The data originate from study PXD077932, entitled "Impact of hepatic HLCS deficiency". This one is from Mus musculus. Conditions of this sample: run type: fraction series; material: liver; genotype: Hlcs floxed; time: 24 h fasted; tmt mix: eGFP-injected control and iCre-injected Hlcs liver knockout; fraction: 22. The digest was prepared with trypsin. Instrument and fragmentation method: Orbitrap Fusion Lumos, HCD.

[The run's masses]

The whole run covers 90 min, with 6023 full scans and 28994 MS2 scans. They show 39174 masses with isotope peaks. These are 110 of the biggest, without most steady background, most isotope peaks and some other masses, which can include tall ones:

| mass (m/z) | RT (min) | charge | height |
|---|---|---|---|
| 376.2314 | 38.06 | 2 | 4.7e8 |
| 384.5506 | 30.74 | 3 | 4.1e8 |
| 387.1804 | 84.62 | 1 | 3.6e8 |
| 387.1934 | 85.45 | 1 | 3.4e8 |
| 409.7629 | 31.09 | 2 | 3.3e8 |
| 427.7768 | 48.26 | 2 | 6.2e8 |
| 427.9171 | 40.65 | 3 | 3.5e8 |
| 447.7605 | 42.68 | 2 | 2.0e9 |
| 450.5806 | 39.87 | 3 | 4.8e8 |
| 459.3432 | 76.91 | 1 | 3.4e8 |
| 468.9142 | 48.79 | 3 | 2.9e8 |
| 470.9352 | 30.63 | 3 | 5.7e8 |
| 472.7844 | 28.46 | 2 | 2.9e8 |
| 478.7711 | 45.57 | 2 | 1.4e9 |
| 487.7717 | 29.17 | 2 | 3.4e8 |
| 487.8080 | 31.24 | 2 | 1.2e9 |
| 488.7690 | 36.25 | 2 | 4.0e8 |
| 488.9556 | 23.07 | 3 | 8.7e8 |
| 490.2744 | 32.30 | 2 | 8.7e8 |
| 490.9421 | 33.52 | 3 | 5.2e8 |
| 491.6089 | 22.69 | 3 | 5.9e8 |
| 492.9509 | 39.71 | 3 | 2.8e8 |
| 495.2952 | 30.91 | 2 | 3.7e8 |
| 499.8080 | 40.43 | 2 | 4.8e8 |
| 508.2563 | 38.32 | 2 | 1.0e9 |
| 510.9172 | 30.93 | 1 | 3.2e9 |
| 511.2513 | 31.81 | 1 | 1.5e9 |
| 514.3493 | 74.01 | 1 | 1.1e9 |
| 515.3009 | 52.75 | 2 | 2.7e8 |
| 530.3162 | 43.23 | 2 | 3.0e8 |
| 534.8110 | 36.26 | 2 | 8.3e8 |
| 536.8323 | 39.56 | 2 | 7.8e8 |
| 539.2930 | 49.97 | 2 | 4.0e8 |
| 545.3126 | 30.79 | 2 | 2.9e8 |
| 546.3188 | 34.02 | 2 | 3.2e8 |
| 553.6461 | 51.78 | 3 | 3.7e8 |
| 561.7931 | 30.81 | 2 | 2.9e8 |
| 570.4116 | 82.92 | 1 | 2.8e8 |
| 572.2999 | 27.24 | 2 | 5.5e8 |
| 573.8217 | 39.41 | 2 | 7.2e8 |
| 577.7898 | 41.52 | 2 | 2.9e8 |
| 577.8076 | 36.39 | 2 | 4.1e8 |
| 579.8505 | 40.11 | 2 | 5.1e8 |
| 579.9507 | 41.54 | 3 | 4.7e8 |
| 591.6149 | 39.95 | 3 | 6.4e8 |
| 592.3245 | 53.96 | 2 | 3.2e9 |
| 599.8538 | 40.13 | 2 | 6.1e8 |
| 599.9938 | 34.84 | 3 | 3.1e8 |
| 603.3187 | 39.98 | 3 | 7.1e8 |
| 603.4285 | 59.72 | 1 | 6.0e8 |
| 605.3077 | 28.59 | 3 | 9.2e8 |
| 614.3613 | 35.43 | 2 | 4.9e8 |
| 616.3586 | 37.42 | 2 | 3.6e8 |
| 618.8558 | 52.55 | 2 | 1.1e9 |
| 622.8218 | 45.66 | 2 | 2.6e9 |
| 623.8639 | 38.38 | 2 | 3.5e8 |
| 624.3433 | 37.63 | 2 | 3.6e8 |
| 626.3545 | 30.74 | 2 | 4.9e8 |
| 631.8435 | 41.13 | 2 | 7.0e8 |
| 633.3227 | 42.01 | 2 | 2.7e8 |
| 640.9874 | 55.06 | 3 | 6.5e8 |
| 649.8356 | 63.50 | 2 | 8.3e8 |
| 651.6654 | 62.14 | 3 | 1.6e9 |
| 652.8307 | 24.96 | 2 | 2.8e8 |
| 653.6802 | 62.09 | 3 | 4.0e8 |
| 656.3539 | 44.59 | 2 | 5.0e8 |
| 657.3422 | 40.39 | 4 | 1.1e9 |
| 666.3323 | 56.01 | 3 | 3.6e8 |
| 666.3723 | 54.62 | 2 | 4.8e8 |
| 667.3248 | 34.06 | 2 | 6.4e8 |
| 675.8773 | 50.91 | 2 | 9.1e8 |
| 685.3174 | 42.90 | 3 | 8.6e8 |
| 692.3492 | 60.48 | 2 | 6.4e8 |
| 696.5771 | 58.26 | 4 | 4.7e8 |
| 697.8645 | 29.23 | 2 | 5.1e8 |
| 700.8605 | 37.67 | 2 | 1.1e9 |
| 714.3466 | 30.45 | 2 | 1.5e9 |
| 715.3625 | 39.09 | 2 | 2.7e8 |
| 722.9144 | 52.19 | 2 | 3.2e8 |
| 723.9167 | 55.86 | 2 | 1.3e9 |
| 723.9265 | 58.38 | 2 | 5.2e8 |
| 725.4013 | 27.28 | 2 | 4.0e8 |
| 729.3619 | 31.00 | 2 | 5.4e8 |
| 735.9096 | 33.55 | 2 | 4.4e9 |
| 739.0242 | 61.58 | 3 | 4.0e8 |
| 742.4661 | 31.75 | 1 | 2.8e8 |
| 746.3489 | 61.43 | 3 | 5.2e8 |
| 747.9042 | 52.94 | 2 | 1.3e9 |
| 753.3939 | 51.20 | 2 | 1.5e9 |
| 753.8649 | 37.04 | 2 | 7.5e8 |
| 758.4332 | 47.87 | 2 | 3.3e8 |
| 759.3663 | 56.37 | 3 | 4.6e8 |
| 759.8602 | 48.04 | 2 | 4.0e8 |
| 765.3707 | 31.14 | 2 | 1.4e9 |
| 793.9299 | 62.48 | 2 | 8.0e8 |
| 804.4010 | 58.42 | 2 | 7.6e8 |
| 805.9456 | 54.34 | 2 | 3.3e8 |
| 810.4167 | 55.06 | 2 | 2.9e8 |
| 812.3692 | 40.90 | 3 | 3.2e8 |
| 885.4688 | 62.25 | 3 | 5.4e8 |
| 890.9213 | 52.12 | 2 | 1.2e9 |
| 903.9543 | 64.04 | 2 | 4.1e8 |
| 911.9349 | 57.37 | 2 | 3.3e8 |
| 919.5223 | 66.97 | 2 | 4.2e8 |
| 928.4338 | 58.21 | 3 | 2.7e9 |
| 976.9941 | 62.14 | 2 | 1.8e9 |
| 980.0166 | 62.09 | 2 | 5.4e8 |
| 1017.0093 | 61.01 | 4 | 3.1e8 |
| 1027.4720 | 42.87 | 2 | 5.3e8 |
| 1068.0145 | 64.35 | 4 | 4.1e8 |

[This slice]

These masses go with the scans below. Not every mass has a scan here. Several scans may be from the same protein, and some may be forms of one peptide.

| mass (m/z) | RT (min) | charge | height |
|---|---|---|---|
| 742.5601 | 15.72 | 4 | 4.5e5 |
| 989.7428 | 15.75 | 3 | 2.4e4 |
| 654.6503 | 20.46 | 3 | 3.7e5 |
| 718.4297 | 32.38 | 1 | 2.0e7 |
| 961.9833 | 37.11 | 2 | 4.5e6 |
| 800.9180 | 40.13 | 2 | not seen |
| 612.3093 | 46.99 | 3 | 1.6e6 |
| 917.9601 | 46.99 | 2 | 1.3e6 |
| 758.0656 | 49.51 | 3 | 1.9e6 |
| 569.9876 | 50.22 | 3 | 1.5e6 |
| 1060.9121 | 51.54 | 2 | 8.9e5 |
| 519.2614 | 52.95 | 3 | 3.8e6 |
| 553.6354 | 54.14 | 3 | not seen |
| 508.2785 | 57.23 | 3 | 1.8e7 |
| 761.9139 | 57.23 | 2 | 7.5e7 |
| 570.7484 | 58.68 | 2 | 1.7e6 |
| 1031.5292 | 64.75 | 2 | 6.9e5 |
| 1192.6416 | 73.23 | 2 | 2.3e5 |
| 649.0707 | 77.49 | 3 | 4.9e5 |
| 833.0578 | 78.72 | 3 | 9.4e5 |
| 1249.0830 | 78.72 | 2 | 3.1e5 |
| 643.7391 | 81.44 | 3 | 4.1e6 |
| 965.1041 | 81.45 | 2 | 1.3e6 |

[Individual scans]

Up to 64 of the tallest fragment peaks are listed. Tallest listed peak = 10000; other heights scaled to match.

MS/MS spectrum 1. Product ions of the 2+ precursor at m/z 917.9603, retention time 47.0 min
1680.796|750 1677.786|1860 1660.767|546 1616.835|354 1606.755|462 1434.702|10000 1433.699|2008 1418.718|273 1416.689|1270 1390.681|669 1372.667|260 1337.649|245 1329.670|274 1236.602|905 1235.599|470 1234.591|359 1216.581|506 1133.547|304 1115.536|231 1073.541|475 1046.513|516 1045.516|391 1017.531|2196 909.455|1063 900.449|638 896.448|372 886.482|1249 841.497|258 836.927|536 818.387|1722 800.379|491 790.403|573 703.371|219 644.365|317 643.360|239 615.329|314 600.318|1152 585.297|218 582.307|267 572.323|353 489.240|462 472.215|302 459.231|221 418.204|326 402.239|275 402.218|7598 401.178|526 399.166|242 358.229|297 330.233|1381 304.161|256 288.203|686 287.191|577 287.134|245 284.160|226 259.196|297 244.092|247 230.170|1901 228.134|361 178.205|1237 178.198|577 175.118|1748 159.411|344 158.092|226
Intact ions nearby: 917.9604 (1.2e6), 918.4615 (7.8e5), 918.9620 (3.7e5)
ID: (tmt)-GDPTW(diox)VQSTIANER
Estimated confidence: 90%
From: Sulfotransferase 2A8 (Sult2a8, Q8BGL3)
Explained peaks: 175.118 (y1), 304.161 (y2), 418.204 (y3), 489.240 (y4), 703.371 (y6), 790.403 (y7), 1017.531 (y9), 1235.599 (y10), 1433.699 (y12), 287.191 (b1), 402.218 (b2), 600.318 (b4), 818.387 (b5), 1045.516 (b7), 158.092 (y1-NH3), 287.134 (y2-NH3), 401.178 (y3-NH3), 472.215 (y4-NH3), 585.297 (y5-NH3), 900.449 (y8-H2O), 582.307 (b4-H2O), 800.379 (b5-H2O), 259.196 (a1), 572.323 (a4), 228.134 (internal VQ), 244.092 (internal NE), 230.170 (cleaved tag)

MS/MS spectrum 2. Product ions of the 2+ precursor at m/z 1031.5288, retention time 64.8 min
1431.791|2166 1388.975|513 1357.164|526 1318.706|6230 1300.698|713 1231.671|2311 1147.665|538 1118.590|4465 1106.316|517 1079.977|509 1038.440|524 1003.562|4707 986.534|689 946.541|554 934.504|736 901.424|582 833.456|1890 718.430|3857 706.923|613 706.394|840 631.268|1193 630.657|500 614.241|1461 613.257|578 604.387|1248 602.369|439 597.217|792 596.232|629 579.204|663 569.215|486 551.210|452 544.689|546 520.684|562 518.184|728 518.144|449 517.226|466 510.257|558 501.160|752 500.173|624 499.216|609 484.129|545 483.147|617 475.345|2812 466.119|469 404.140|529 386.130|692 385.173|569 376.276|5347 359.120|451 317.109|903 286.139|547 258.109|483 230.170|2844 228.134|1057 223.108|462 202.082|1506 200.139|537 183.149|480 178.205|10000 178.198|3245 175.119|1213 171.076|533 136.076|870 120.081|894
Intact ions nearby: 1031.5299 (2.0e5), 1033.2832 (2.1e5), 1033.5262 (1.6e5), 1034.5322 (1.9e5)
ID: NSDSNLLSLDGLDNEVK(tmt)
Estimated confidence: 99%
From: Trafficking protein particle complex 8 (Trappc8, A0A286YCX6)
Explained peaks: 376.276 (y1), 475.345 (y2), 604.387 (y3), 718.430 (y4), 833.456 (y5), 946.541 (y6), 1003.562 (y7), 1118.590 (y8), 1231.671 (y9), 1318.706 (y10), 1431.791 (y11), 202.082 (b2), 317.109 (b3), 404.140 (b4), 518.184 (b5), 631.268 (b6), 986.534 (y7-NH3), 1300.698 (y10-H2O), 386.130 (b4-H2O), 500.173 (b5-H2O), 501.160 (b5-NH3), 613.257 (b6-H2O), 614.241 (b6-NH3), 200.139 (internal NL-CO), 228.134 (internal NL), 286.139 (internal LDG), 359.120 (internal DNE), 230.170 (cleaved tag)

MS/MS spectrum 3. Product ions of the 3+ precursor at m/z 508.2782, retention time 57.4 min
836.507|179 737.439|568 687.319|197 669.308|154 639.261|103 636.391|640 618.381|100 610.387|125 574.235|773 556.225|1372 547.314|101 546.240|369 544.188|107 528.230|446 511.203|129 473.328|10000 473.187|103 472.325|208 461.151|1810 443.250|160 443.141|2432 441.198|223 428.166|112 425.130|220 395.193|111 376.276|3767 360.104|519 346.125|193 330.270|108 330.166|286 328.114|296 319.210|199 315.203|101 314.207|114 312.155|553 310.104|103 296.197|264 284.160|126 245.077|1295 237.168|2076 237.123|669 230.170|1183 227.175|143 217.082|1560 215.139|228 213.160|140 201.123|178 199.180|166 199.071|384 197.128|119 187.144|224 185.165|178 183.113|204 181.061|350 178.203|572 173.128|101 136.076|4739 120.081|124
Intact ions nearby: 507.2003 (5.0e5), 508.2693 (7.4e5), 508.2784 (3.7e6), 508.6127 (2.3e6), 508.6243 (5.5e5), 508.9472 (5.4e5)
ID: DEDTIIVTYPK(tmt)
Estimated confidence: 99%
From: Sulfotransferase 2A8 (Sult2a8, Q8BGL3)
Explained peaks: 376.276 (y1), 473.328 (y2), 237.168 (y2²⁺), 636.391 (y3), 737.439 (y4), 836.507 (y5), 245.077 (b2), 360.104 (b3), 461.151 (b4), 574.235 (b5), 687.319 (b6), 618.381 (y3-H2O), 443.141 (b4-H2O), 556.225 (b5-H2O), 669.308 (b6-H2O), 217.082 (a2), 546.240 (a5), 173.128 (internal VT-CO), 183.113 (internal VT-H2O), 185.165 (internal IV-CO), 187.144 (internal TI-CO), 197.128 (internal TI-H2O), 199.180 (internal II-CO), 201.123 (internal VT), 213.160 (internal IV), 215.139 (internal TI), 227.175 (internal II), 296.197 (internal IVT-H2O), 312.155 (internal DTI-H2O), 314.207 (internal IVT), 328.114 (internal EDT-H2O), 330.166 (internal DTI), 346.125 (internal EDT), 443.250 (internal DTII), 136.076 (imm. Y), 230.170 (cleaved tag)

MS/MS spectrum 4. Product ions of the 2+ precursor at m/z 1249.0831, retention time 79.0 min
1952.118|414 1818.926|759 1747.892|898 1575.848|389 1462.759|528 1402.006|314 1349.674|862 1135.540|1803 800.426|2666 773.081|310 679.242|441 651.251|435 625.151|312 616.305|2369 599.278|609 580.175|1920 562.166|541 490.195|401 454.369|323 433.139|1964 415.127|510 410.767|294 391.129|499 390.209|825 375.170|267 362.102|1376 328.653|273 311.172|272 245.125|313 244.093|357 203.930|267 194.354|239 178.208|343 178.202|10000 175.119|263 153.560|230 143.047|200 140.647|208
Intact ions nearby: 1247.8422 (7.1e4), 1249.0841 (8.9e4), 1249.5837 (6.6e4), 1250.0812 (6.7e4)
ID: (ac)-M(ox)DGAM(ox)VAGDLLTLGYDALPEGASR
Estimated confidence: 99%
From: Family with sequence similarity 98, member C (Fam98c, E9PYD1)
Explained peaks: 175.119 (y1), 390.209 (y4), 616.305 (y6), 800.426 (y8), 1135.540 (y11), 1349.674 (y13), 1462.759 (y14), 1575.848 (y15), 1747.892 (y17), 1818.926 (y18), 362.102 (b3), 433.139 (b4), 580.175 (b5), 679.242 (b6), 245.125 (y2-NH3), 599.278 (y6-NH3), 415.127 (b4-H2O), 562.166 (b5-H2O), 651.251 (a6), 244.093 (internal DGA), 375.170 (internal GAM(ox)V), 391.129 (internal DGAM(ox))

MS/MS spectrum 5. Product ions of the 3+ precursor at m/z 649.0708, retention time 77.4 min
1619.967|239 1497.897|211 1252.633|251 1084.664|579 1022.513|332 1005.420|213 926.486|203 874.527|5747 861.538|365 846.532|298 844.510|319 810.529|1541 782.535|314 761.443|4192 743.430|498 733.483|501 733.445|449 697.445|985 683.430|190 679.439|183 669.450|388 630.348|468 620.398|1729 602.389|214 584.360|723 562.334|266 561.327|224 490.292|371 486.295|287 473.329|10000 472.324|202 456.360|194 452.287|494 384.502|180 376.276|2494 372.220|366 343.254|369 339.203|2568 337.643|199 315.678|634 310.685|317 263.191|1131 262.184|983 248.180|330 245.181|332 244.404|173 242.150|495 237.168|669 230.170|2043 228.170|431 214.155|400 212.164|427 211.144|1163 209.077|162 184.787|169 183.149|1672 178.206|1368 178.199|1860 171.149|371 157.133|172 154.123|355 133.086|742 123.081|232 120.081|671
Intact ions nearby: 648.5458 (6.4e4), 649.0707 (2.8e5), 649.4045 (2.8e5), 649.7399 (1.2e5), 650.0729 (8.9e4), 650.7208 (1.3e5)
ID: (tmt)-LM(ox)ASLLPIQLFPK(tmt)
Estimated confidence: 99%
From: Sulfotransferase 2A8 (Sult2a8, Q8BGL3)
Explained peaks: 376.276 (y1), 473.329 (y2), 237.168 (y2²⁺), 620.398 (y3), 733.483 (y4), 861.538 (y5), 343.254 (b1), 490.292 (b2), 561.327 (b3), 761.443 (b5), 874.527 (b6), 1084.664 (b8), 602.389 (y3-H2O), 844.510 (y5-NH3), 584.360 (b4-CH4SO), 630.348 (b4-H2O), 697.445 (b5-CH4SO), 743.430 (b5-H2O), 810.529 (b6-CH4SO), 733.445 (a5), 846.532 (a6), 183.149 (internal LP-CO), 211.144 (internal LP), 214.155 (internal IQ-CO), 242.150 (internal IQ), 339.203 (internal PIQ), 452.287 (internal LPIQ), 120.081 (imm. F), 230.170 (cleaved tag)

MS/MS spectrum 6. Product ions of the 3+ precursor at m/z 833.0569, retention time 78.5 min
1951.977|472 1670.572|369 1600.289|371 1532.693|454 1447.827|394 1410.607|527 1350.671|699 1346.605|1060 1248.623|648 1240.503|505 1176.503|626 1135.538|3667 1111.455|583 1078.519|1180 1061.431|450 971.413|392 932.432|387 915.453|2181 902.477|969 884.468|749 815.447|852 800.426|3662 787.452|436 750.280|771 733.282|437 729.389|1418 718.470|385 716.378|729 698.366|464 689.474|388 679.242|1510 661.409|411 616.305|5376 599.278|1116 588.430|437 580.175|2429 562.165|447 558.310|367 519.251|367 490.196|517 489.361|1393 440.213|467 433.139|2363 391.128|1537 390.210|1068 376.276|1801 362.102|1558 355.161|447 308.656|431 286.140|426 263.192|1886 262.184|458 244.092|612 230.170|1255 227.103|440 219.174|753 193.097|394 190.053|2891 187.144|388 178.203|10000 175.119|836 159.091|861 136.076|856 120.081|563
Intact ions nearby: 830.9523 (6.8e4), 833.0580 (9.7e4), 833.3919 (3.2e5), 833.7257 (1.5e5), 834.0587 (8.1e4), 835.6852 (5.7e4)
Same neutral mass as scan 4, in a different charge state and at about the same time. Shared peaks include scan 4's b4, b5, b6, y1, y4, y6, y8 and y11.
ID: (ac)-M(ox)DGAM(ox)VAGDLLTLGYDALPEGASR
Estimated confidence: 99%
From: Family with sequence similarity 98, member C (Fam98c, E9PYD1)
Explained peaks: 175.119 (y1), 390.210 (y4), 519.251 (y5), 616.305 (y6), 308.656 (y6²⁺), 729.389 (y7), 800.426 (y8), 915.453 (y9), 1078.519 (y10), 1135.538 (y11), 1248.623 (y12), 190.053 (b1), 362.102 (b3), 433.139 (b4), 580.175 (b5), 679.242 (b6), 750.280 (b7), 599.278 (y6-NH3), 562.165 (b5-H2O), 971.413 (b10-CH4SO), 227.103 (internal PE), 244.092 (internal DGA), 286.140 (internal GDL), 355.161 (internal PEGA), 391.128 (internal DGAM(ox)), 136.076 (imm. Y)

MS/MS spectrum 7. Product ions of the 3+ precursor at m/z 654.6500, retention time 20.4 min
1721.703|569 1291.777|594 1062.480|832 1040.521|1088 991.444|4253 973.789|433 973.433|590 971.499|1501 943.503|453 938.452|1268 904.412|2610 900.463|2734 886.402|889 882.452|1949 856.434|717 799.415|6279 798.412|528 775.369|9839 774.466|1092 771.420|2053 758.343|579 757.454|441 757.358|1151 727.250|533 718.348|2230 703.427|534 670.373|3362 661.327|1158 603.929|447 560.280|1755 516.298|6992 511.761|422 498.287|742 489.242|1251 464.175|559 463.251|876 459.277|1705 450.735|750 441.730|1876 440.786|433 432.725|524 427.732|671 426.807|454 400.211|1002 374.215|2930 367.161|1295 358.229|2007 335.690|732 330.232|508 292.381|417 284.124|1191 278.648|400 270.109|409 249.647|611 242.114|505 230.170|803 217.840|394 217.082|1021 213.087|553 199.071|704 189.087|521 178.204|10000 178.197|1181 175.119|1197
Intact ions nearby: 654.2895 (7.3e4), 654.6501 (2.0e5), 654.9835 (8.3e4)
ID: (tmt)-QTGPGETASEGGTADQAR
Estimated confidence: 99%
From: Cystin 1 (Cys1, A0A0R4J216)
Explained peaks: 175.119 (y1), 374.215 (y3), 489.242 (y4), 560.280 (y5), 661.327 (y6), 718.348 (y7), 775.369 (y8), 904.412 (y9), 991.444 (y10), 1062.480 (y11), 358.229 (b1), 459.277 (b2), 516.298 (b3), 670.373 (b5), 799.415 (b6), 900.463 (b7), 971.499 (b8), 757.358 (y8-H2O), 758.343 (y8-NH3), 886.402 (y9-H2O), 973.433 (y10-H2O), 498.287 (b3-H2O), 882.452 (b7-H2O), 1040.521 (b9-H2O), 330.232 (a1), 771.420 (a6), 943.503 (a8), 189.087 (internal SE-CO), 199.071 (internal SE-H2O), 217.082 (internal SE), 284.124 (internal PGE), 230.170 (cleaved tag)

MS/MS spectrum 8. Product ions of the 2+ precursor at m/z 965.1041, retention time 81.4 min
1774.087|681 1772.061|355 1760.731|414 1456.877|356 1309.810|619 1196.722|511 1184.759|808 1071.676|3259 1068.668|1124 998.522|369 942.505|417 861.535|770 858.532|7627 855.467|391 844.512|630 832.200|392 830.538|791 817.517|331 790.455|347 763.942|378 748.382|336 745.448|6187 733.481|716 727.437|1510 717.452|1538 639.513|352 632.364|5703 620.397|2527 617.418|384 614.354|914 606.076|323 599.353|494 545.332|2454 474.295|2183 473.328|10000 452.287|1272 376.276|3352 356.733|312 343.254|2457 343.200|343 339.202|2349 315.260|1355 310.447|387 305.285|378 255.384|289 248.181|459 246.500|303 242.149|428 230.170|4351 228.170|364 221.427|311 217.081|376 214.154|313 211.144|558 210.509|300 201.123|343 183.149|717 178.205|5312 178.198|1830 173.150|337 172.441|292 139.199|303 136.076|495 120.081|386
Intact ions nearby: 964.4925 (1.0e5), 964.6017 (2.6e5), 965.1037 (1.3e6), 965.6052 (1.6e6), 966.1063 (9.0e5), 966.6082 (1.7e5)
Against scan 5, this peptide measures about 16.00 Da lighter. Recurring here: scan 5's b1, y1, y2, y3, y4 and y5. Moved by the same mass: that scan's b2 to 474.295, b3 to 545.332, b5 to 745.448, b6 to 858.532, b8 to 1068.668.
ID: (tmt)-LMASLLPIQLFPK(tmt)
Estimated confidence: 99%
From: Sulfotransferase 2A8 (Sult2a8, Q8BGL3)
Explained peaks: 376.276 (y1), 473.328 (y2), 620.397 (y3), 733.481 (y4), 861.535 (y5), 1071.676 (y7), 1184.759 (y8), 343.254 (b1), 474.295 (b2), 545.332 (b3), 632.364 (b4), 745.448 (b5), 858.532 (b6), 1068.668 (b8), 1196.722 (b9), 1309.810 (b10), 1456.877 (b11), 844.512 (y5-NH3), 614.354 (b4-H2O), 727.437 (b5-H2O), 315.260 (a1), 717.452 (a5), 830.538 (a6), 183.149 (internal LP-CO), 201.123 (internal SL), 211.144 (internal LP), 214.154 (internal IQ-CO), 242.149 (internal IQ), 339.202 (internal PIQ), 452.287 (internal LPIQ), 599.353 (internal PIQLF), 120.081 (imm. F), 230.170 (cleaved tag)

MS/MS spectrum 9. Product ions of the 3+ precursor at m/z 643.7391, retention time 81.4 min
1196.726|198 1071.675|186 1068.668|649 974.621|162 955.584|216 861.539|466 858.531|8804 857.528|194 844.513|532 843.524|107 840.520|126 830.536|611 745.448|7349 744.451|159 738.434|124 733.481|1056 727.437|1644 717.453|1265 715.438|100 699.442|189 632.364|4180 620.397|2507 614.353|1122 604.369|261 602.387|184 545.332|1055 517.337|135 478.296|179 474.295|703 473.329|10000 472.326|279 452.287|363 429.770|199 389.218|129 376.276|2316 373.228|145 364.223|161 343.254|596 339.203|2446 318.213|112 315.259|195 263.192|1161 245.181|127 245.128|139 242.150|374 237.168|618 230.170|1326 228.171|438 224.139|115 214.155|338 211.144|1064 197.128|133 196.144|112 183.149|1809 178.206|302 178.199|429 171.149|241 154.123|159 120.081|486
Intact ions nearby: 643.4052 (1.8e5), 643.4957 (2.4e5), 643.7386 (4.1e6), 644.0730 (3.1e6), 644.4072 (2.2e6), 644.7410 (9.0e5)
Same neutral mass as scan 8, at another charge and at about the same time. Recurring here: scan 8's b8, b9, y1, y2, y3, y4, y5 and y7.
ID: (tmt)-LMASLLPIQLFPK(tmt)
Estimated confidence: 99%
From: Sulfotransferase 2A8 (Sult2a8, Q8BGL3)
Explained peaks: 376.276 (y1), 473.329 (y2), 237.168 (y2²⁺), 620.397 (y3), 733.481 (y4), 861.539 (y5), 974.621 (y6), 1071.675 (y7), 343.254 (b1), 474.295 (b2), 545.332 (b3), 632.364 (b4), 745.448 (b5), 858.531 (b6), 955.584 (b7), 1068.668 (b8), 1196.726 (b9), 602.387 (y3-H2O), 844.513 (y5-NH3), 614.353 (b4-H2O), 727.437 (b5-H2O), 840.520 (b6-H2O), 315.259 (a1), 517.337 (a3), 604.369 (a4), 717.453 (a5), 830.536 (a6), 183.149 (internal LP-CO), 211.144 (internal LP), 214.155 (internal IQ-CO), 242.150 (internal IQ), 245.128 (internal FP), 339.203 (internal PIQ), 389.218 (internal QLF), 452.287 (internal LPIQ), 120.081 (imm. F), 230.170 (cleaved tag)

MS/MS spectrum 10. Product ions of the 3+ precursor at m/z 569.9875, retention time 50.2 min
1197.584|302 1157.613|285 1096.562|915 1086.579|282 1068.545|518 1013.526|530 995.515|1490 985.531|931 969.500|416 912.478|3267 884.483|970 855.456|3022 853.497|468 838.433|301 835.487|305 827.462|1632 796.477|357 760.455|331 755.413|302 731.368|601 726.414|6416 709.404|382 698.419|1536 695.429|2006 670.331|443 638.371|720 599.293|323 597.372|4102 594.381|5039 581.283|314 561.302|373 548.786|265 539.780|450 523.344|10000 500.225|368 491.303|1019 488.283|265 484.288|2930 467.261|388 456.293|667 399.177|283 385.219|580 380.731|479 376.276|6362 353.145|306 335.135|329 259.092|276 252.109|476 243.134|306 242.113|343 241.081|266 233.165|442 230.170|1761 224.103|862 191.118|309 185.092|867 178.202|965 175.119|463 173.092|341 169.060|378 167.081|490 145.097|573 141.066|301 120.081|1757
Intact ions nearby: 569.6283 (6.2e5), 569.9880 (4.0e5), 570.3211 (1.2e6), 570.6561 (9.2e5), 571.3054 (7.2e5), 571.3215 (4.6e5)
ID: (tmt)-ILYSFC(cam)TAFK(tmt)
Estimated confidence: 90%
From: Rab GTPase-activating protein 1-like (Rabgap1l, A6H6A9)
Explained peaks: 376.276 (y1), 523.344 (y2), 594.381 (y3), 695.429 (y4), 855.456 (y5), 853.497 (b5), 1013.526 (b6), 838.433 (y5-NH3), 835.487 (b5-H2O), 995.515 (b6-H2O), 1096.562 (b7-H2O), 985.531 (a6), 145.097 (internal TA-CO), 173.092 (internal TA), 120.081 (imm. F), 230.170 (cleaved tag)

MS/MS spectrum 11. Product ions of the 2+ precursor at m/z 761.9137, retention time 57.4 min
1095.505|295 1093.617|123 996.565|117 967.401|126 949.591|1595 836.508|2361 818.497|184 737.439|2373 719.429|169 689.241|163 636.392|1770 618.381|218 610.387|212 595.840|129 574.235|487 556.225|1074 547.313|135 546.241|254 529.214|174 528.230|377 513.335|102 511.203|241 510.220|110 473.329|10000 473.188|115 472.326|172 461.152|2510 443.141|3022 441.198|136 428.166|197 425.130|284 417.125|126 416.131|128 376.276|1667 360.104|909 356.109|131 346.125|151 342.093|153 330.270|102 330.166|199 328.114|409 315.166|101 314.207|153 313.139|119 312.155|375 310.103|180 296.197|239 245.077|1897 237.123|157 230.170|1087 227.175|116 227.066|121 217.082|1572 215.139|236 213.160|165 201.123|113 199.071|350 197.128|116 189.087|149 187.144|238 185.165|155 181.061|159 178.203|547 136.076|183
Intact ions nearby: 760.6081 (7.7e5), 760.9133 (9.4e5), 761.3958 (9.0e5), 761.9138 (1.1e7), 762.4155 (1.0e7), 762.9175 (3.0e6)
Same neutral mass as scan 3, in a different charge state and at about the same time. The peaks in common include that scan's b3, b4, b5, y1, y2, y3, y4 and y5.
ID: DEDTIIVTYPK(tmt)
Estimated confidence: 99%
From: Sulfotransferase 2A8 (Sult2a8, Q8BGL3)
Explained peaks: 376.276 (y1), 473.329 (y2), 636.392 (y3), 737.439 (y4), 836.508 (y5), 949.591 (y6), 245.077 (b2), 360.104 (b3), 461.152 (b4), 574.235 (b5), 618.381 (y3-H2O), 719.429 (y4-H2O), 818.497 (y5-H2O), 227.066 (b2-H2O), 342.093 (b3-H2O), 443.141 (b4-H2O), 556.225 (b5-H2O), 217.082 (a2), 546.241 (a5), 185.165 (internal IV-CO), 187.144 (internal TI-CO), 197.128 (internal TI-H2O), 201.123 (internal VT), 213.160 (internal IV), 215.139 (internal TI), 227.175 (internal II), 296.197 (internal IVT-H2O), 312.155 (internal DTI-H2O), 314.207 (internal IVT), 328.114 (internal EDT-H2O), 330.166 (internal DTI), 346.125 (internal EDT), 136.076 (imm. Y), 230.170 (cleaved tag)

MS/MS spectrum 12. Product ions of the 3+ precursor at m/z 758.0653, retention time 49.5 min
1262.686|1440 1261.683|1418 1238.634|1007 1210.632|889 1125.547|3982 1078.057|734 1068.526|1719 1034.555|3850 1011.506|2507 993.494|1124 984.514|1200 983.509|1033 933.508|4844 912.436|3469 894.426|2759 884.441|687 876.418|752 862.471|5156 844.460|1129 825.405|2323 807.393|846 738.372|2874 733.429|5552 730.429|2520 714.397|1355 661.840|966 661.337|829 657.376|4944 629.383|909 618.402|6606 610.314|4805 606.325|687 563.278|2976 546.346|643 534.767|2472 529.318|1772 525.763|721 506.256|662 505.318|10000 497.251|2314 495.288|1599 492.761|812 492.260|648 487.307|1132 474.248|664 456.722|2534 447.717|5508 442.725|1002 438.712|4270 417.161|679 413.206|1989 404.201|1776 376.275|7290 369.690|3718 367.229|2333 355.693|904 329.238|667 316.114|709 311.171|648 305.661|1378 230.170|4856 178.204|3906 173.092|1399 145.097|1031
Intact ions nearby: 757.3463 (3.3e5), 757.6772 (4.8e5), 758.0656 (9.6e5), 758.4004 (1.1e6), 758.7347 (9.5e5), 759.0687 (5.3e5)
ID: (tmt)-HQDQSSVGGLTAEDIEK(tmt)
Estimated confidence: 99%
From: Atypical kinase COQ8A, mitochondrial (Coq8a, Q60936)
Explained peaks: 376.275 (y1), 505.318 (y2), 618.402 (y3), 733.429 (y4), 862.471 (y5), 933.508 (y6), 1034.555 (y7), 1261.683 (y10), 367.229 (b1), 495.288 (b2), 610.314 (b3), 305.661 (b3²⁺), 738.372 (b4), 369.690 (b4²⁺), 825.405 (b5), 413.206 (b5²⁺), 912.436 (b6), 456.722 (b6²⁺), 1011.506 (b7), 506.256 (b7²⁺), 1068.526 (b8), 534.767 (b8²⁺), 1125.547 (b9), 563.278 (b9²⁺), 1238.634 (b10), 884.441 (b15²⁺), 487.307 (y2-H2O), 844.460 (y5-H2O), 807.393 (b5-H2O), 404.201 (b5-H2O²⁺), 894.426 (b6-H2O), 447.717 (b6-H2O²⁺), 993.494 (b7-H2O), 497.251 (b7-H2O²⁺), 525.763 (b8-H2O²⁺), 661.337 (b11-H2O²⁺), 983.509 (a7), 1210.632 (a10), 145.097 (internal TA-CO), 173.092 (internal TA), 316.114 (internal AED), 417.161 (internal TAED), 230.170 (cleaved tag), 661.840 (b11-H2O²⁺ iso1), 984.514 (a7 iso1), 1262.686 (y10 iso1)

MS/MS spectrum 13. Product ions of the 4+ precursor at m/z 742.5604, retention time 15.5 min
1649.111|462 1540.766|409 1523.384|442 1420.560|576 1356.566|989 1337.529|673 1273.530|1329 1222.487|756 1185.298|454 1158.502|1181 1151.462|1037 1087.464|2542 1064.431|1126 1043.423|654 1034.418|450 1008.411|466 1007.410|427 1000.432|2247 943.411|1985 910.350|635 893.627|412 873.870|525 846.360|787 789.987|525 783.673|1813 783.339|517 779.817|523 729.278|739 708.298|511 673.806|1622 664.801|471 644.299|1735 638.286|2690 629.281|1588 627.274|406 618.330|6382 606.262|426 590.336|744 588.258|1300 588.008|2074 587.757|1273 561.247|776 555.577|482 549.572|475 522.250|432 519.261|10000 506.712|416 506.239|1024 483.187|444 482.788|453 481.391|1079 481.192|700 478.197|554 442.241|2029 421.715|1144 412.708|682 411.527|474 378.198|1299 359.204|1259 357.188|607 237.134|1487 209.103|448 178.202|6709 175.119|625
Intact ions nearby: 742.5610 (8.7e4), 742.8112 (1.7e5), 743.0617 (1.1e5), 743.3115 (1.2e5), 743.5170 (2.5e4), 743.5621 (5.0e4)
ID: (tmt)-SSDVHSSGSSDAHM(ox)DASGPSDSDM(ox)PSR
Estimated confidence: 99%
From: U2 snRNP-associated SURP motif-containing protein (U2surp, Q6NV83)
Explained peaks: 175.119 (y1), 359.204 (y3), 506.239 (y4), 708.298 (y6), 910.350 (y8), 1007.410 (y9), 1064.431 (y10), 1151.462 (y11), 1337.529 (y13), 519.261 (b3), 618.330 (b4), 378.198 (b5²⁺), 421.715 (b6²⁺), 638.286 (b11²⁺), 673.806 (b12²⁺), 606.262 (b16³⁺), 442.241 (y4-CH4SO), 644.299 (y6-CH4SO), 846.360 (y8-CH4SO), 943.411 (y9-CH4SO), 1000.432 (y10-CH4SO), 1087.464 (y11-CH4SO), 1158.502 (y12-CH4SO), 1273.530 (y13-CH4SO), 1420.560 (y14-CH4SO), 412.708 (b6-H2O²⁺), 629.281 (b11-H2O²⁺), 664.801 (b12-H2O²⁺), 590.336 (a4), 209.103 (internal AH), 237.134 (internal VH), 1008.411 (y9 iso1)

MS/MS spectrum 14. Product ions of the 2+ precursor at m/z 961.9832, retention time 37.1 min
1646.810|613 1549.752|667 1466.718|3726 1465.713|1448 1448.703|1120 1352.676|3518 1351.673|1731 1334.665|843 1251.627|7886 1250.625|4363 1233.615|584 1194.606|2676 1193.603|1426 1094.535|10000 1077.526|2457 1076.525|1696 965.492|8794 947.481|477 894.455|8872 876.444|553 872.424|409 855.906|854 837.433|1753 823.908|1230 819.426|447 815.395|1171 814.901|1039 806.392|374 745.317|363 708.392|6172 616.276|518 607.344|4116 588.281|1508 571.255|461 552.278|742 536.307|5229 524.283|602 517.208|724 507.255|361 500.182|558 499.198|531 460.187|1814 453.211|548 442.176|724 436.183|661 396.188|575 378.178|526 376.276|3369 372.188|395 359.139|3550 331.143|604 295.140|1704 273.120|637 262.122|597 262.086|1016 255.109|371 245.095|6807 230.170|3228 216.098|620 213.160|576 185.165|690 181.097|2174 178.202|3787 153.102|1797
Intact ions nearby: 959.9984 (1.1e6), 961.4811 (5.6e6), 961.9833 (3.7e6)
ID: (tmt)-PMNTGVEAGETAC(cam)K(tmt)
Estimated confidence: 90%
From: Ornithine aminotransferase, mitochondrial (Oat, P29758)
Explained peaks: 376.276 (y1), 536.307 (y2), 607.344 (y3), 708.392 (y4), 837.433 (y5), 894.455 (y6), 965.492 (y7), 1094.535 (y8), 1193.603 (y9), 1250.625 (y10), 1351.673 (y11), 1465.713 (y12), 819.426 (y5-H2O), 876.444 (y6-H2O), 947.481 (y7-H2O), 1076.525 (y8-H2O), 216.098 (internal NT), 255.109 (internal NTG-H2O), 273.120 (internal NTG), 372.188 (internal NTGV), 230.170 (cleaved tag)

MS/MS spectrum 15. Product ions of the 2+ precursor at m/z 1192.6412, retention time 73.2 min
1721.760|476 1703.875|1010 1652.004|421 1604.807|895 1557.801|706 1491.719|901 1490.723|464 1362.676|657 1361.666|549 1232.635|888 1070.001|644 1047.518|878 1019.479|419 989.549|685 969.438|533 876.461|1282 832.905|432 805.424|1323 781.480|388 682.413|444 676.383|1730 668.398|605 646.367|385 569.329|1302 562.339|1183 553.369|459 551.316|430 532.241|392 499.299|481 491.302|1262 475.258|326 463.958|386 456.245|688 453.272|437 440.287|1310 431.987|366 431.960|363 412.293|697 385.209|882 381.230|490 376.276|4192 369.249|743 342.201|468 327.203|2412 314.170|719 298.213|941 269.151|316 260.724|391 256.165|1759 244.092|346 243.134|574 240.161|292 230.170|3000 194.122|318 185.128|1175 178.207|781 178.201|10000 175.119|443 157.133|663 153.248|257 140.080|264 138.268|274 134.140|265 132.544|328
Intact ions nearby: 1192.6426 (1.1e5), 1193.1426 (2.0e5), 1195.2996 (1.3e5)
ID: IAIAALEVLEEENLAENADK(tmt)
Estimated confidence: 99%
From: Ornithine aminotransferase, mitochondrial (Oat, P29758)
Explained peaks: 376.276 (y1), 491.302 (y2), 562.339 (y3), 676.383 (y4), 805.424 (y5), 876.461 (y6), 989.549 (y7), 1232.635 (y9), 1361.666 (y10), 1490.723 (y11), 185.128 (b2), 298.213 (b3), 369.249 (b4), 440.287 (b5), 553.369 (b6), 682.413 (b7), 781.480 (b8), 157.133 (a2), 412.293 (a5), 256.165 (internal AIA), 314.170 (internal ALE), 327.203 (internal AIAA), 342.201 (internal LEV), 385.209 (internal AALE), 230.170 (cleaved tag), 1362.676 (y10 iso1)

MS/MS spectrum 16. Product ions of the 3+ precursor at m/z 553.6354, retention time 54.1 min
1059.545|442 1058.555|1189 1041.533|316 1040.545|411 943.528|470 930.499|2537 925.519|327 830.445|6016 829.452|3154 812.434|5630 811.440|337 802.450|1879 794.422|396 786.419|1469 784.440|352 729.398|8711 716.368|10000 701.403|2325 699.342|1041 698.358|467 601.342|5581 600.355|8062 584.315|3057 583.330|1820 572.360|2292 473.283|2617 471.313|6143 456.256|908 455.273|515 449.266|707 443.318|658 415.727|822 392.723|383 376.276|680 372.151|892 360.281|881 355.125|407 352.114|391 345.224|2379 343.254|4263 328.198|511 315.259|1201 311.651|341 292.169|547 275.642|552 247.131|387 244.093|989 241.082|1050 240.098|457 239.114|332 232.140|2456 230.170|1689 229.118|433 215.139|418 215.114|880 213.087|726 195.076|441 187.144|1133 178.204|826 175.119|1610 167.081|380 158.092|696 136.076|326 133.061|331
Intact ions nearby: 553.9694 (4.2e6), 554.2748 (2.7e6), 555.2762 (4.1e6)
ID: (tmt)-LQEETLDQQLGR
Estimated confidence: 99%
From: NPC intracellular cholesterol transporter 1 (Npc1, O35604)
Explained peaks: 175.119 (y1), 232.140 (y2), 345.224 (y3), 473.283 (y4), 601.342 (y5), 716.368 (y6), 829.452 (y7), 930.499 (y8), 1059.545 (y9), 343.254 (b1), 471.313 (b2), 600.355 (b3), 729.398 (b4), 830.445 (b5), 943.528 (b6), 1058.555 (b7), 158.092 (y1-NH3), 215.114 (y2-NH3), 328.198 (y3-NH3), 455.273 (y4-H2O), 456.256 (y4-NH3), 584.315 (y5-NH3), 698.358 (y6-H2O), 699.342 (y6-NH3), 811.440 (y7-H2O), 583.330 (b3-NH3), 812.434 (b5-H2O), 925.519 (b6-H2O), 1040.545 (b7-H2O), 1041.533 (b7-NH3), 315.259 (a1), 443.318 (a2), 572.360 (a3), 701.403 (a4), 802.450 (a5), 187.144 (internal TL-CO), 215.139 (internal TL), 229.118 (internal LD), 244.093 (internal DQ), 372.151 (internal DQQ), 230.170 (cleaved tag)

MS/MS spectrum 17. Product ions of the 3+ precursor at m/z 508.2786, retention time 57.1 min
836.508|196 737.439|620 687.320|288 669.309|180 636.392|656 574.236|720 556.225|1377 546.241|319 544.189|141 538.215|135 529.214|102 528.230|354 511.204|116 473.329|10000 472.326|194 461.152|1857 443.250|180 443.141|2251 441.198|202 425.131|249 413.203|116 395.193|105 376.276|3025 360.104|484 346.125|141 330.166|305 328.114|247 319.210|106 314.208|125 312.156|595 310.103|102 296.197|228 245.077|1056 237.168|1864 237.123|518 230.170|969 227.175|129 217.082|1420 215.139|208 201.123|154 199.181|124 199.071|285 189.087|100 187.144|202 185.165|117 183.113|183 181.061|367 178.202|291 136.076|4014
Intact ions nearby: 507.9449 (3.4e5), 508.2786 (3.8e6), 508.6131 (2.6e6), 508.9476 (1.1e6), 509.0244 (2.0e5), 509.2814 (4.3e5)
Same neutral mass as scan 11, at another charge and at about the same time. Recurring here: that scan's b3, b4, b5, y1, y2, y3, y4 and y5.
ID: DEDTIIVTYPK(tmt)
Estimated confidence: 99%
From: Sulfotransferase 2A8 (Sult2a8, Q8BGL3)
Explained peaks: 376.276 (y1), 473.329 (y2), 237.168 (y2²⁺), 636.392 (y3), 737.439 (y4), 836.508 (y5), 245.077 (b2), 360.104 (b3), 461.152 (b4), 574.236 (b5), 687.320 (b6), 443.141 (b4-H2O), 556.225 (b5-H2O), 669.309 (b6-H2O), 217.082 (a2), 546.241 (a5), 183.113 (internal VT-H2O), 187.144 (internal TI-CO), 199.181 (internal II-CO), 201.123 (internal VT), 215.139 (internal TI), 227.175 (internal II), 296.197 (internal IVT-H2O), 312.156 (internal DTI-H2O), 314.208 (internal IVT), 328.114 (internal EDT-H2O), 330.166 (internal DTI), 346.125 (internal EDT), 443.250 (internal DTII), 136.076 (imm. Y), 230.170 (cleaved tag)

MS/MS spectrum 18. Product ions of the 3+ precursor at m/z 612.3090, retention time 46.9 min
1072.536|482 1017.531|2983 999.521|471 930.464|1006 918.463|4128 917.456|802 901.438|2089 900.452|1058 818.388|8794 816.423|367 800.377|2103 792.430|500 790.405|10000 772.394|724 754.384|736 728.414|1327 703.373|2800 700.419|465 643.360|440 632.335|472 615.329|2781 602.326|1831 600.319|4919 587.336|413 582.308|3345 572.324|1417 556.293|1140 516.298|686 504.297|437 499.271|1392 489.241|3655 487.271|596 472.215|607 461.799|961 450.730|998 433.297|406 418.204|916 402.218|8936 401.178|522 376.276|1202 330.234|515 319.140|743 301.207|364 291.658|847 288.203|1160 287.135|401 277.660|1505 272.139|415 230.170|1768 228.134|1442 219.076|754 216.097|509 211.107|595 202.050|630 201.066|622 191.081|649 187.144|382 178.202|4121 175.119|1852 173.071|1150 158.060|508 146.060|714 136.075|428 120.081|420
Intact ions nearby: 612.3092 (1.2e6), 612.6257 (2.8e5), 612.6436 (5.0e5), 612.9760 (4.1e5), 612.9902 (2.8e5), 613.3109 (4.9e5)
Same neutral mass as scan 1, at another charge and at about the same time. Shared peaks include scan 1's b4, b5, y1, y3, y4, y6, y7 and y9.
ID: (tmt)-GDPTW(diox)VQSTIANER
Estimated confidence: 90%
From: Sulfotransferase 2A8 (Sult2a8, Q8BGL3)
Explained peaks: 175.119 (y1), 418.204 (y3), 489.241 (y4), 602.326 (y5), 703.373 (y6), 790.405 (y7), 918.463 (y8), 1017.531 (y9), 402.218 (b2), 499.271 (b3), 600.319 (b4), 818.388 (b5), 917.456 (b6), 287.135 (y2-NH3), 401.178 (y3-NH3), 472.215 (y4-NH3), 772.394 (y7-H2O), 900.452 (y8-H2O), 901.438 (y8-NH3), 450.730 (y8-H2O²⁺), 999.521 (y9-H2O), 582.308 (b4-H2O), 800.377 (b5-H2O), 572.324 (a4), 216.097 (internal QS), 228.134 (internal VQ), 230.170 (cleaved tag)

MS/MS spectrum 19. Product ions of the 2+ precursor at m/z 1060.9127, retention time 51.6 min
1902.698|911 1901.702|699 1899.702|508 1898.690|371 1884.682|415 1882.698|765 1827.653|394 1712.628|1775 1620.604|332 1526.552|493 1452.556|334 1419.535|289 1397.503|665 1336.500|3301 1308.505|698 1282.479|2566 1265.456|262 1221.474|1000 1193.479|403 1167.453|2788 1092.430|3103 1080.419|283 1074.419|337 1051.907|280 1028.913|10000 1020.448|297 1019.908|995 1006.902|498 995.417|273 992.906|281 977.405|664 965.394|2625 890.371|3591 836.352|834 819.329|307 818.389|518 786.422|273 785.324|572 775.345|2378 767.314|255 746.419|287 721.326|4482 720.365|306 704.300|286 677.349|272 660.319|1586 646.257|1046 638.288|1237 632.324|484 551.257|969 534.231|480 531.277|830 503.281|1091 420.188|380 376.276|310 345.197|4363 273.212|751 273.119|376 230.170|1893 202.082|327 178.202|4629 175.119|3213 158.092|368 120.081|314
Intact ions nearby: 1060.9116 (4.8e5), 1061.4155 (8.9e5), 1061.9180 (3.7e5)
ID: (tmt)-DWEDDSDEDM(ox)SNFDR
Estimated confidence: 99%
From: Prostaglandin E synthase 3 (Ptges3, Q9R0Q7)
Explained peaks: 175.119 (y1), 551.257 (y4), 638.288 (y5), 785.324 (y6), 345.197 (b1), 531.277 (b2), 660.319 (b3), 775.345 (b4), 890.371 (b5), 977.405 (b6), 1092.430 (b7), 1221.474 (b8), 1336.500 (b9), 158.092 (y1-NH3), 273.119 (y2-NH3), 420.188 (y3-NH3), 534.231 (y4-NH3), 721.326 (y6-CH4SO), 767.314 (y6-H2O), 836.352 (y7-CH4SO), 965.394 (y8-CH4SO), 1080.419 (y9-CH4SO), 1167.453 (y10-CH4SO), 1282.479 (y11-CH4SO), 1397.503 (y12-CH4SO), 1526.552 (y13-CH4SO), 1712.628 (y14-CH4SO), 1074.419 (b7-H2O), 1419.535 (b10-CH4SO), 1620.604 (b12-CH4SO), 1882.698 (b14-CH4SO), 503.281 (a2), 632.324 (a3), 1193.479 (a8), 1308.505 (a9), 1028.913 (precursor-CH4SO²⁺), 1051.907 (precursor-H2O²⁺), 202.082 (internal SN), 120.081 (imm. F), 230.170 (cleaved tag)

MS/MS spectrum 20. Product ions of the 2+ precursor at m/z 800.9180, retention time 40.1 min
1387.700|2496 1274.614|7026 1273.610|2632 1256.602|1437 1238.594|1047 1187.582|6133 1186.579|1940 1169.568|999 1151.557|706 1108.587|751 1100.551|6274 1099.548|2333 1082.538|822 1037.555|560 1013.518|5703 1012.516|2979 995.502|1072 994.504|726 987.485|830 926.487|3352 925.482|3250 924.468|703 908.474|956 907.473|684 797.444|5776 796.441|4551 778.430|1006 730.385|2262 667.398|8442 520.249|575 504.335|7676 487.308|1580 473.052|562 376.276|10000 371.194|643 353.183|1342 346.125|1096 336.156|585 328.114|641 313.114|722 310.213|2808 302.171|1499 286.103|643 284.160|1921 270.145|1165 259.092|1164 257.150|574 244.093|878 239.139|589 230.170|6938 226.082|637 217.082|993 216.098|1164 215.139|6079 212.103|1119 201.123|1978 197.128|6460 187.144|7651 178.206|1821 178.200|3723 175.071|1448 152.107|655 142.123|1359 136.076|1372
ID: ITLSSSSEEYQK(tmt)
Estimated confidence: 99%
From: Protein mono-ADP-ribosyltransferase PARP12 (Parp12, Q8BZ20)
Explained peaks: 376.276 (y1), 504.335 (y2), 667.398 (y3), 796.441 (y4), 925.482 (y5), 1012.516 (y6), 1099.548 (y7), 1186.579 (y8), 1273.610 (y9), 215.139 (b2), 487.308 (y2-NH3), 778.430 (y4-H2O), 907.473 (y5-H2O), 994.504 (y6-H2O), 197.128 (b2-H2O), 310.213 (b3-H2O), 187.144 (a2), 175.071 (internal SS), 201.123 (internal LS), 217.082 (internal SE), 259.092 (internal EE), 284.160 (internal TLS-H2O), 302.171 (internal TLS), 328.114 (internal SEE-H2O), 346.125 (internal SEE), 136.076 (imm. Y), 230.170 (cleaved tag), 926.487 (y5 iso1)

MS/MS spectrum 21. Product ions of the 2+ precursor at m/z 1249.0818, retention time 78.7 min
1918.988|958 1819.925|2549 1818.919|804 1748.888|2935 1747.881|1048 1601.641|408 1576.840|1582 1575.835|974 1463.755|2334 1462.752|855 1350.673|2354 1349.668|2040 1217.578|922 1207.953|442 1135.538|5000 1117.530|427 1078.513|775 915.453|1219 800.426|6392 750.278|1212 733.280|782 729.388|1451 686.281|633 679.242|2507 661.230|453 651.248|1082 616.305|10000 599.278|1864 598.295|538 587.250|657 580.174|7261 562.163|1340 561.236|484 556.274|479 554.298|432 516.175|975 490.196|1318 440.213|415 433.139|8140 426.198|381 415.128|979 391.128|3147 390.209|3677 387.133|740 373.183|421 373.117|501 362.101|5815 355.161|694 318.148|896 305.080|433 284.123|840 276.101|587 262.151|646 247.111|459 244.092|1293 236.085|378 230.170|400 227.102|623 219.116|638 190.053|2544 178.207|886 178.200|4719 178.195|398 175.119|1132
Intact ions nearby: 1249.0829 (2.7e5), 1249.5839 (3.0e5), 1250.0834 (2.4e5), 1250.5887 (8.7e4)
The same neutral mass as scan 6, at another charge and at about the same time. Shared peaks include that scan's y1, y4, y6, y7, y8, y9, y10 and y11.
ID: (ac)-M(ox)DGAM(ox)VAGDLLTLGYDALPEGASR
Estimated confidence: 99%
From: Family with sequence similarity 98, member C (Fam98c, E9PYD1)
Explained peaks: 175.119 (y1), 262.151 (y2), 390.209 (y4), 616.305 (y6), 729.388 (y7), 800.426 (y8), 915.453 (y9), 1078.513 (y10), 1135.538 (y11), 1349.668 (y13), 1462.752 (y14), 1575.835 (y15), 1747.881 (y17), 1818.919 (y18), 190.053 (b1), 305.080 (b2), 362.101 (b3), 433.139 (b4), 580.174 (b5), 679.242 (b6), 750.278 (b7), 373.183 (y4-NH3), 598.295 (y6-H2O), 599.278 (y6-NH3), 1117.530 (y11-H2O), 415.128 (b4-H2O), 516.175 (b5-CH4SO), 562.163 (b5-H2O), 661.230 (b6-H2O), 686.281 (b7-CH4SO), 651.248 (a6), 219.116 (internal M(ox)V-CO), 227.102 (internal PE), 244.092 (internal DGA), 247.111 (internal M(ox)V), 276.101 (internal GAM(ox)), 284.123 (internal PEG), 318.148 (internal AM(ox)V), 355.161 (internal PEGA), 391.128 (internal DGAM(ox)), 1350.673 (y13 iso1), 1576.840 (y15 iso1)

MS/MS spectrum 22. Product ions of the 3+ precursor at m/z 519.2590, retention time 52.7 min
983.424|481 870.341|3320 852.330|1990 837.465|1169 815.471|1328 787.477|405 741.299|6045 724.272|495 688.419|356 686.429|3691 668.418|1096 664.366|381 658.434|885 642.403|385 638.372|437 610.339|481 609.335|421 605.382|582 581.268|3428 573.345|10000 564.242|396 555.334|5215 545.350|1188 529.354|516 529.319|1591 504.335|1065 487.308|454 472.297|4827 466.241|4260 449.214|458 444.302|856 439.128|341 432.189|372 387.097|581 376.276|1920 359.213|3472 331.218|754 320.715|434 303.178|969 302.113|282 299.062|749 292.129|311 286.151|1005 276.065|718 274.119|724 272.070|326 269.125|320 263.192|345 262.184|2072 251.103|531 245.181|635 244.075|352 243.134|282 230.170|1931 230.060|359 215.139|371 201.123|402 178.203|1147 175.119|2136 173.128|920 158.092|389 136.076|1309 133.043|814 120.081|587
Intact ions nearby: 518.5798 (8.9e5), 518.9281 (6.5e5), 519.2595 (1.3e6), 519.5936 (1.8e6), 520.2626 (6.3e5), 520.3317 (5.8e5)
ID: (tmt)-ELTLEC(cam)DYQR
Estimated confidence: 99%
From: Atypical kinase COQ8A, mitochondrial (Coq8a, Q60936)
Explained peaks: 175.119 (y1), 303.178 (y2), 466.241 (y3), 581.268 (y4), 741.299 (y5), 870.341 (y6), 983.424 (y7), 359.213 (b1), 472.297 (b2), 573.345 (b3), 686.429 (b4), 815.471 (b5), 158.092 (y1-NH3), 286.151 (y2-NH3), 449.214 (y3-NH3), 564.242 (y4-NH3), 724.272 (y5-NH3), 852.330 (y6-H2O), 555.334 (b3-H2O), 668.418 (b4-H2O), 331.218 (a1), 444.302 (a2), 545.350 (a3), 658.434 (a4), 787.477 (a5), 215.139 (internal LT), 243.134 (internal LE), 276.065 (internal C(cam)D), 292.129 (internal YQ), 439.128 (internal C(cam)DY), 133.043 (imm. C(cam)), 136.076 (imm. Y), 230.170 (cleaved tag)

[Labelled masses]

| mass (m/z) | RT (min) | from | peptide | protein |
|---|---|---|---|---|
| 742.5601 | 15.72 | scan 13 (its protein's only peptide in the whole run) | (tmt)-SSDVHSSGSSDAHM(ox)DASGPSDSDM(ox)PSR | U2surp (rests on one peptide) |
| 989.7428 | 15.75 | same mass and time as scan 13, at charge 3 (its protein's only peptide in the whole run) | (tmt)-SSDVHSSGSSDAHM(ox)DASGPSDSDM(ox)PSR | U2surp (rests on one peptide) |
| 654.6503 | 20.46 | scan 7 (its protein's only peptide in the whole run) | (tmt)-QTGPGETASEGGTADQAR | Cys1 (rests on one peptide) |
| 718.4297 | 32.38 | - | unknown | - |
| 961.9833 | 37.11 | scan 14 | (tmt)-PMNTGVEAGETAC(cam)K(tmt) | Oat |
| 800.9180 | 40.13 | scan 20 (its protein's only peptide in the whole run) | ITLSSSSEEYQK(tmt) | Parp12 (rests on one peptide) |
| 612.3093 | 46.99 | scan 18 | (tmt)-GDPTW(diox)VQSTIANER | Sult2a8 |
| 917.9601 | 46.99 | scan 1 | (tmt)-GDPTW(diox)VQSTIANER | Sult2a8 |
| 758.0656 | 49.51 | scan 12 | (tmt)-HQDQSSVGGLTAEDIEK(tmt) | Coq8a |
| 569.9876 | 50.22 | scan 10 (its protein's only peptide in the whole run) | (tmt)-ILYSFC(cam)TAFK(tmt) | Rabgap1l (rests on one peptide) |
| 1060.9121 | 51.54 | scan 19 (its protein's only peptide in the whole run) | (tmt)-DWEDDSDEDM(ox)SNFDR | Ptges3 (rests on one peptide) |
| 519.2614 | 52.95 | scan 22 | (tmt)-ELTLEC(cam)DYQR | Coq8a |
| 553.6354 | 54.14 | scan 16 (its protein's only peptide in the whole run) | (tmt)-LQEETLDQQLGR | Npc1 (rests on one peptide) |
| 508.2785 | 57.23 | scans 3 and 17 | DEDTIIVTYPK(tmt) | Sult2a8 |
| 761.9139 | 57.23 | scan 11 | DEDTIIVTYPK(tmt) | Sult2a8 |
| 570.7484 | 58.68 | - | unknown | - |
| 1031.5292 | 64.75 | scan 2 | NSDSNLLSLDGLDNEVK(tmt) | Trappc8 |
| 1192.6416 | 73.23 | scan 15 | IAIAALEVLEEENLAENADK(tmt) | Oat |
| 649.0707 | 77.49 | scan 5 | (tmt)-LM(ox)ASLLPIQLFPK(tmt) | Sult2a8 |
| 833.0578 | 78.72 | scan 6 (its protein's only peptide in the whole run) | (ac)-M(ox)DGAM(ox)VAGDLLTLGYDALPEGASR | Fam98c (rests on one peptide) |
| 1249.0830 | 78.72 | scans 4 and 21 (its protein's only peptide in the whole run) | (ac)-M(ox)DGAM(ox)VAGDLLTLGYDALPEGASR | Fam98c (rests on one peptide) |
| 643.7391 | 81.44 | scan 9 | (tmt)-LMASLLPIQLFPK(tmt) | Sult2a8 |
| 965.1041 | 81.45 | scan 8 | (tmt)-LMASLLPIQLFPK(tmt) | Sult2a8 |

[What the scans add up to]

- Scans 1, 3, 5, 8, 9, 11, 17 and 18: 3 peptides of Sulfotransferase 2A8 (Sult2a8, Q8BGL3). These scans cover residues 34-44, 61-74 and 95-107 of its 282 residues.
- Scans 12 and 22: 2 peptides of Atypical kinase COQ8A, mitochondrial (Coq8a, Q60936). These scans cover residues 161-177 and 398-407 of its 645 residues.
- Scans 14 and 15: 2 peptides of Ornithine aminotransferase, mitochondrial (Oat, P29758). These scans cover residues 138-151 and 332-351 of its 439 residues.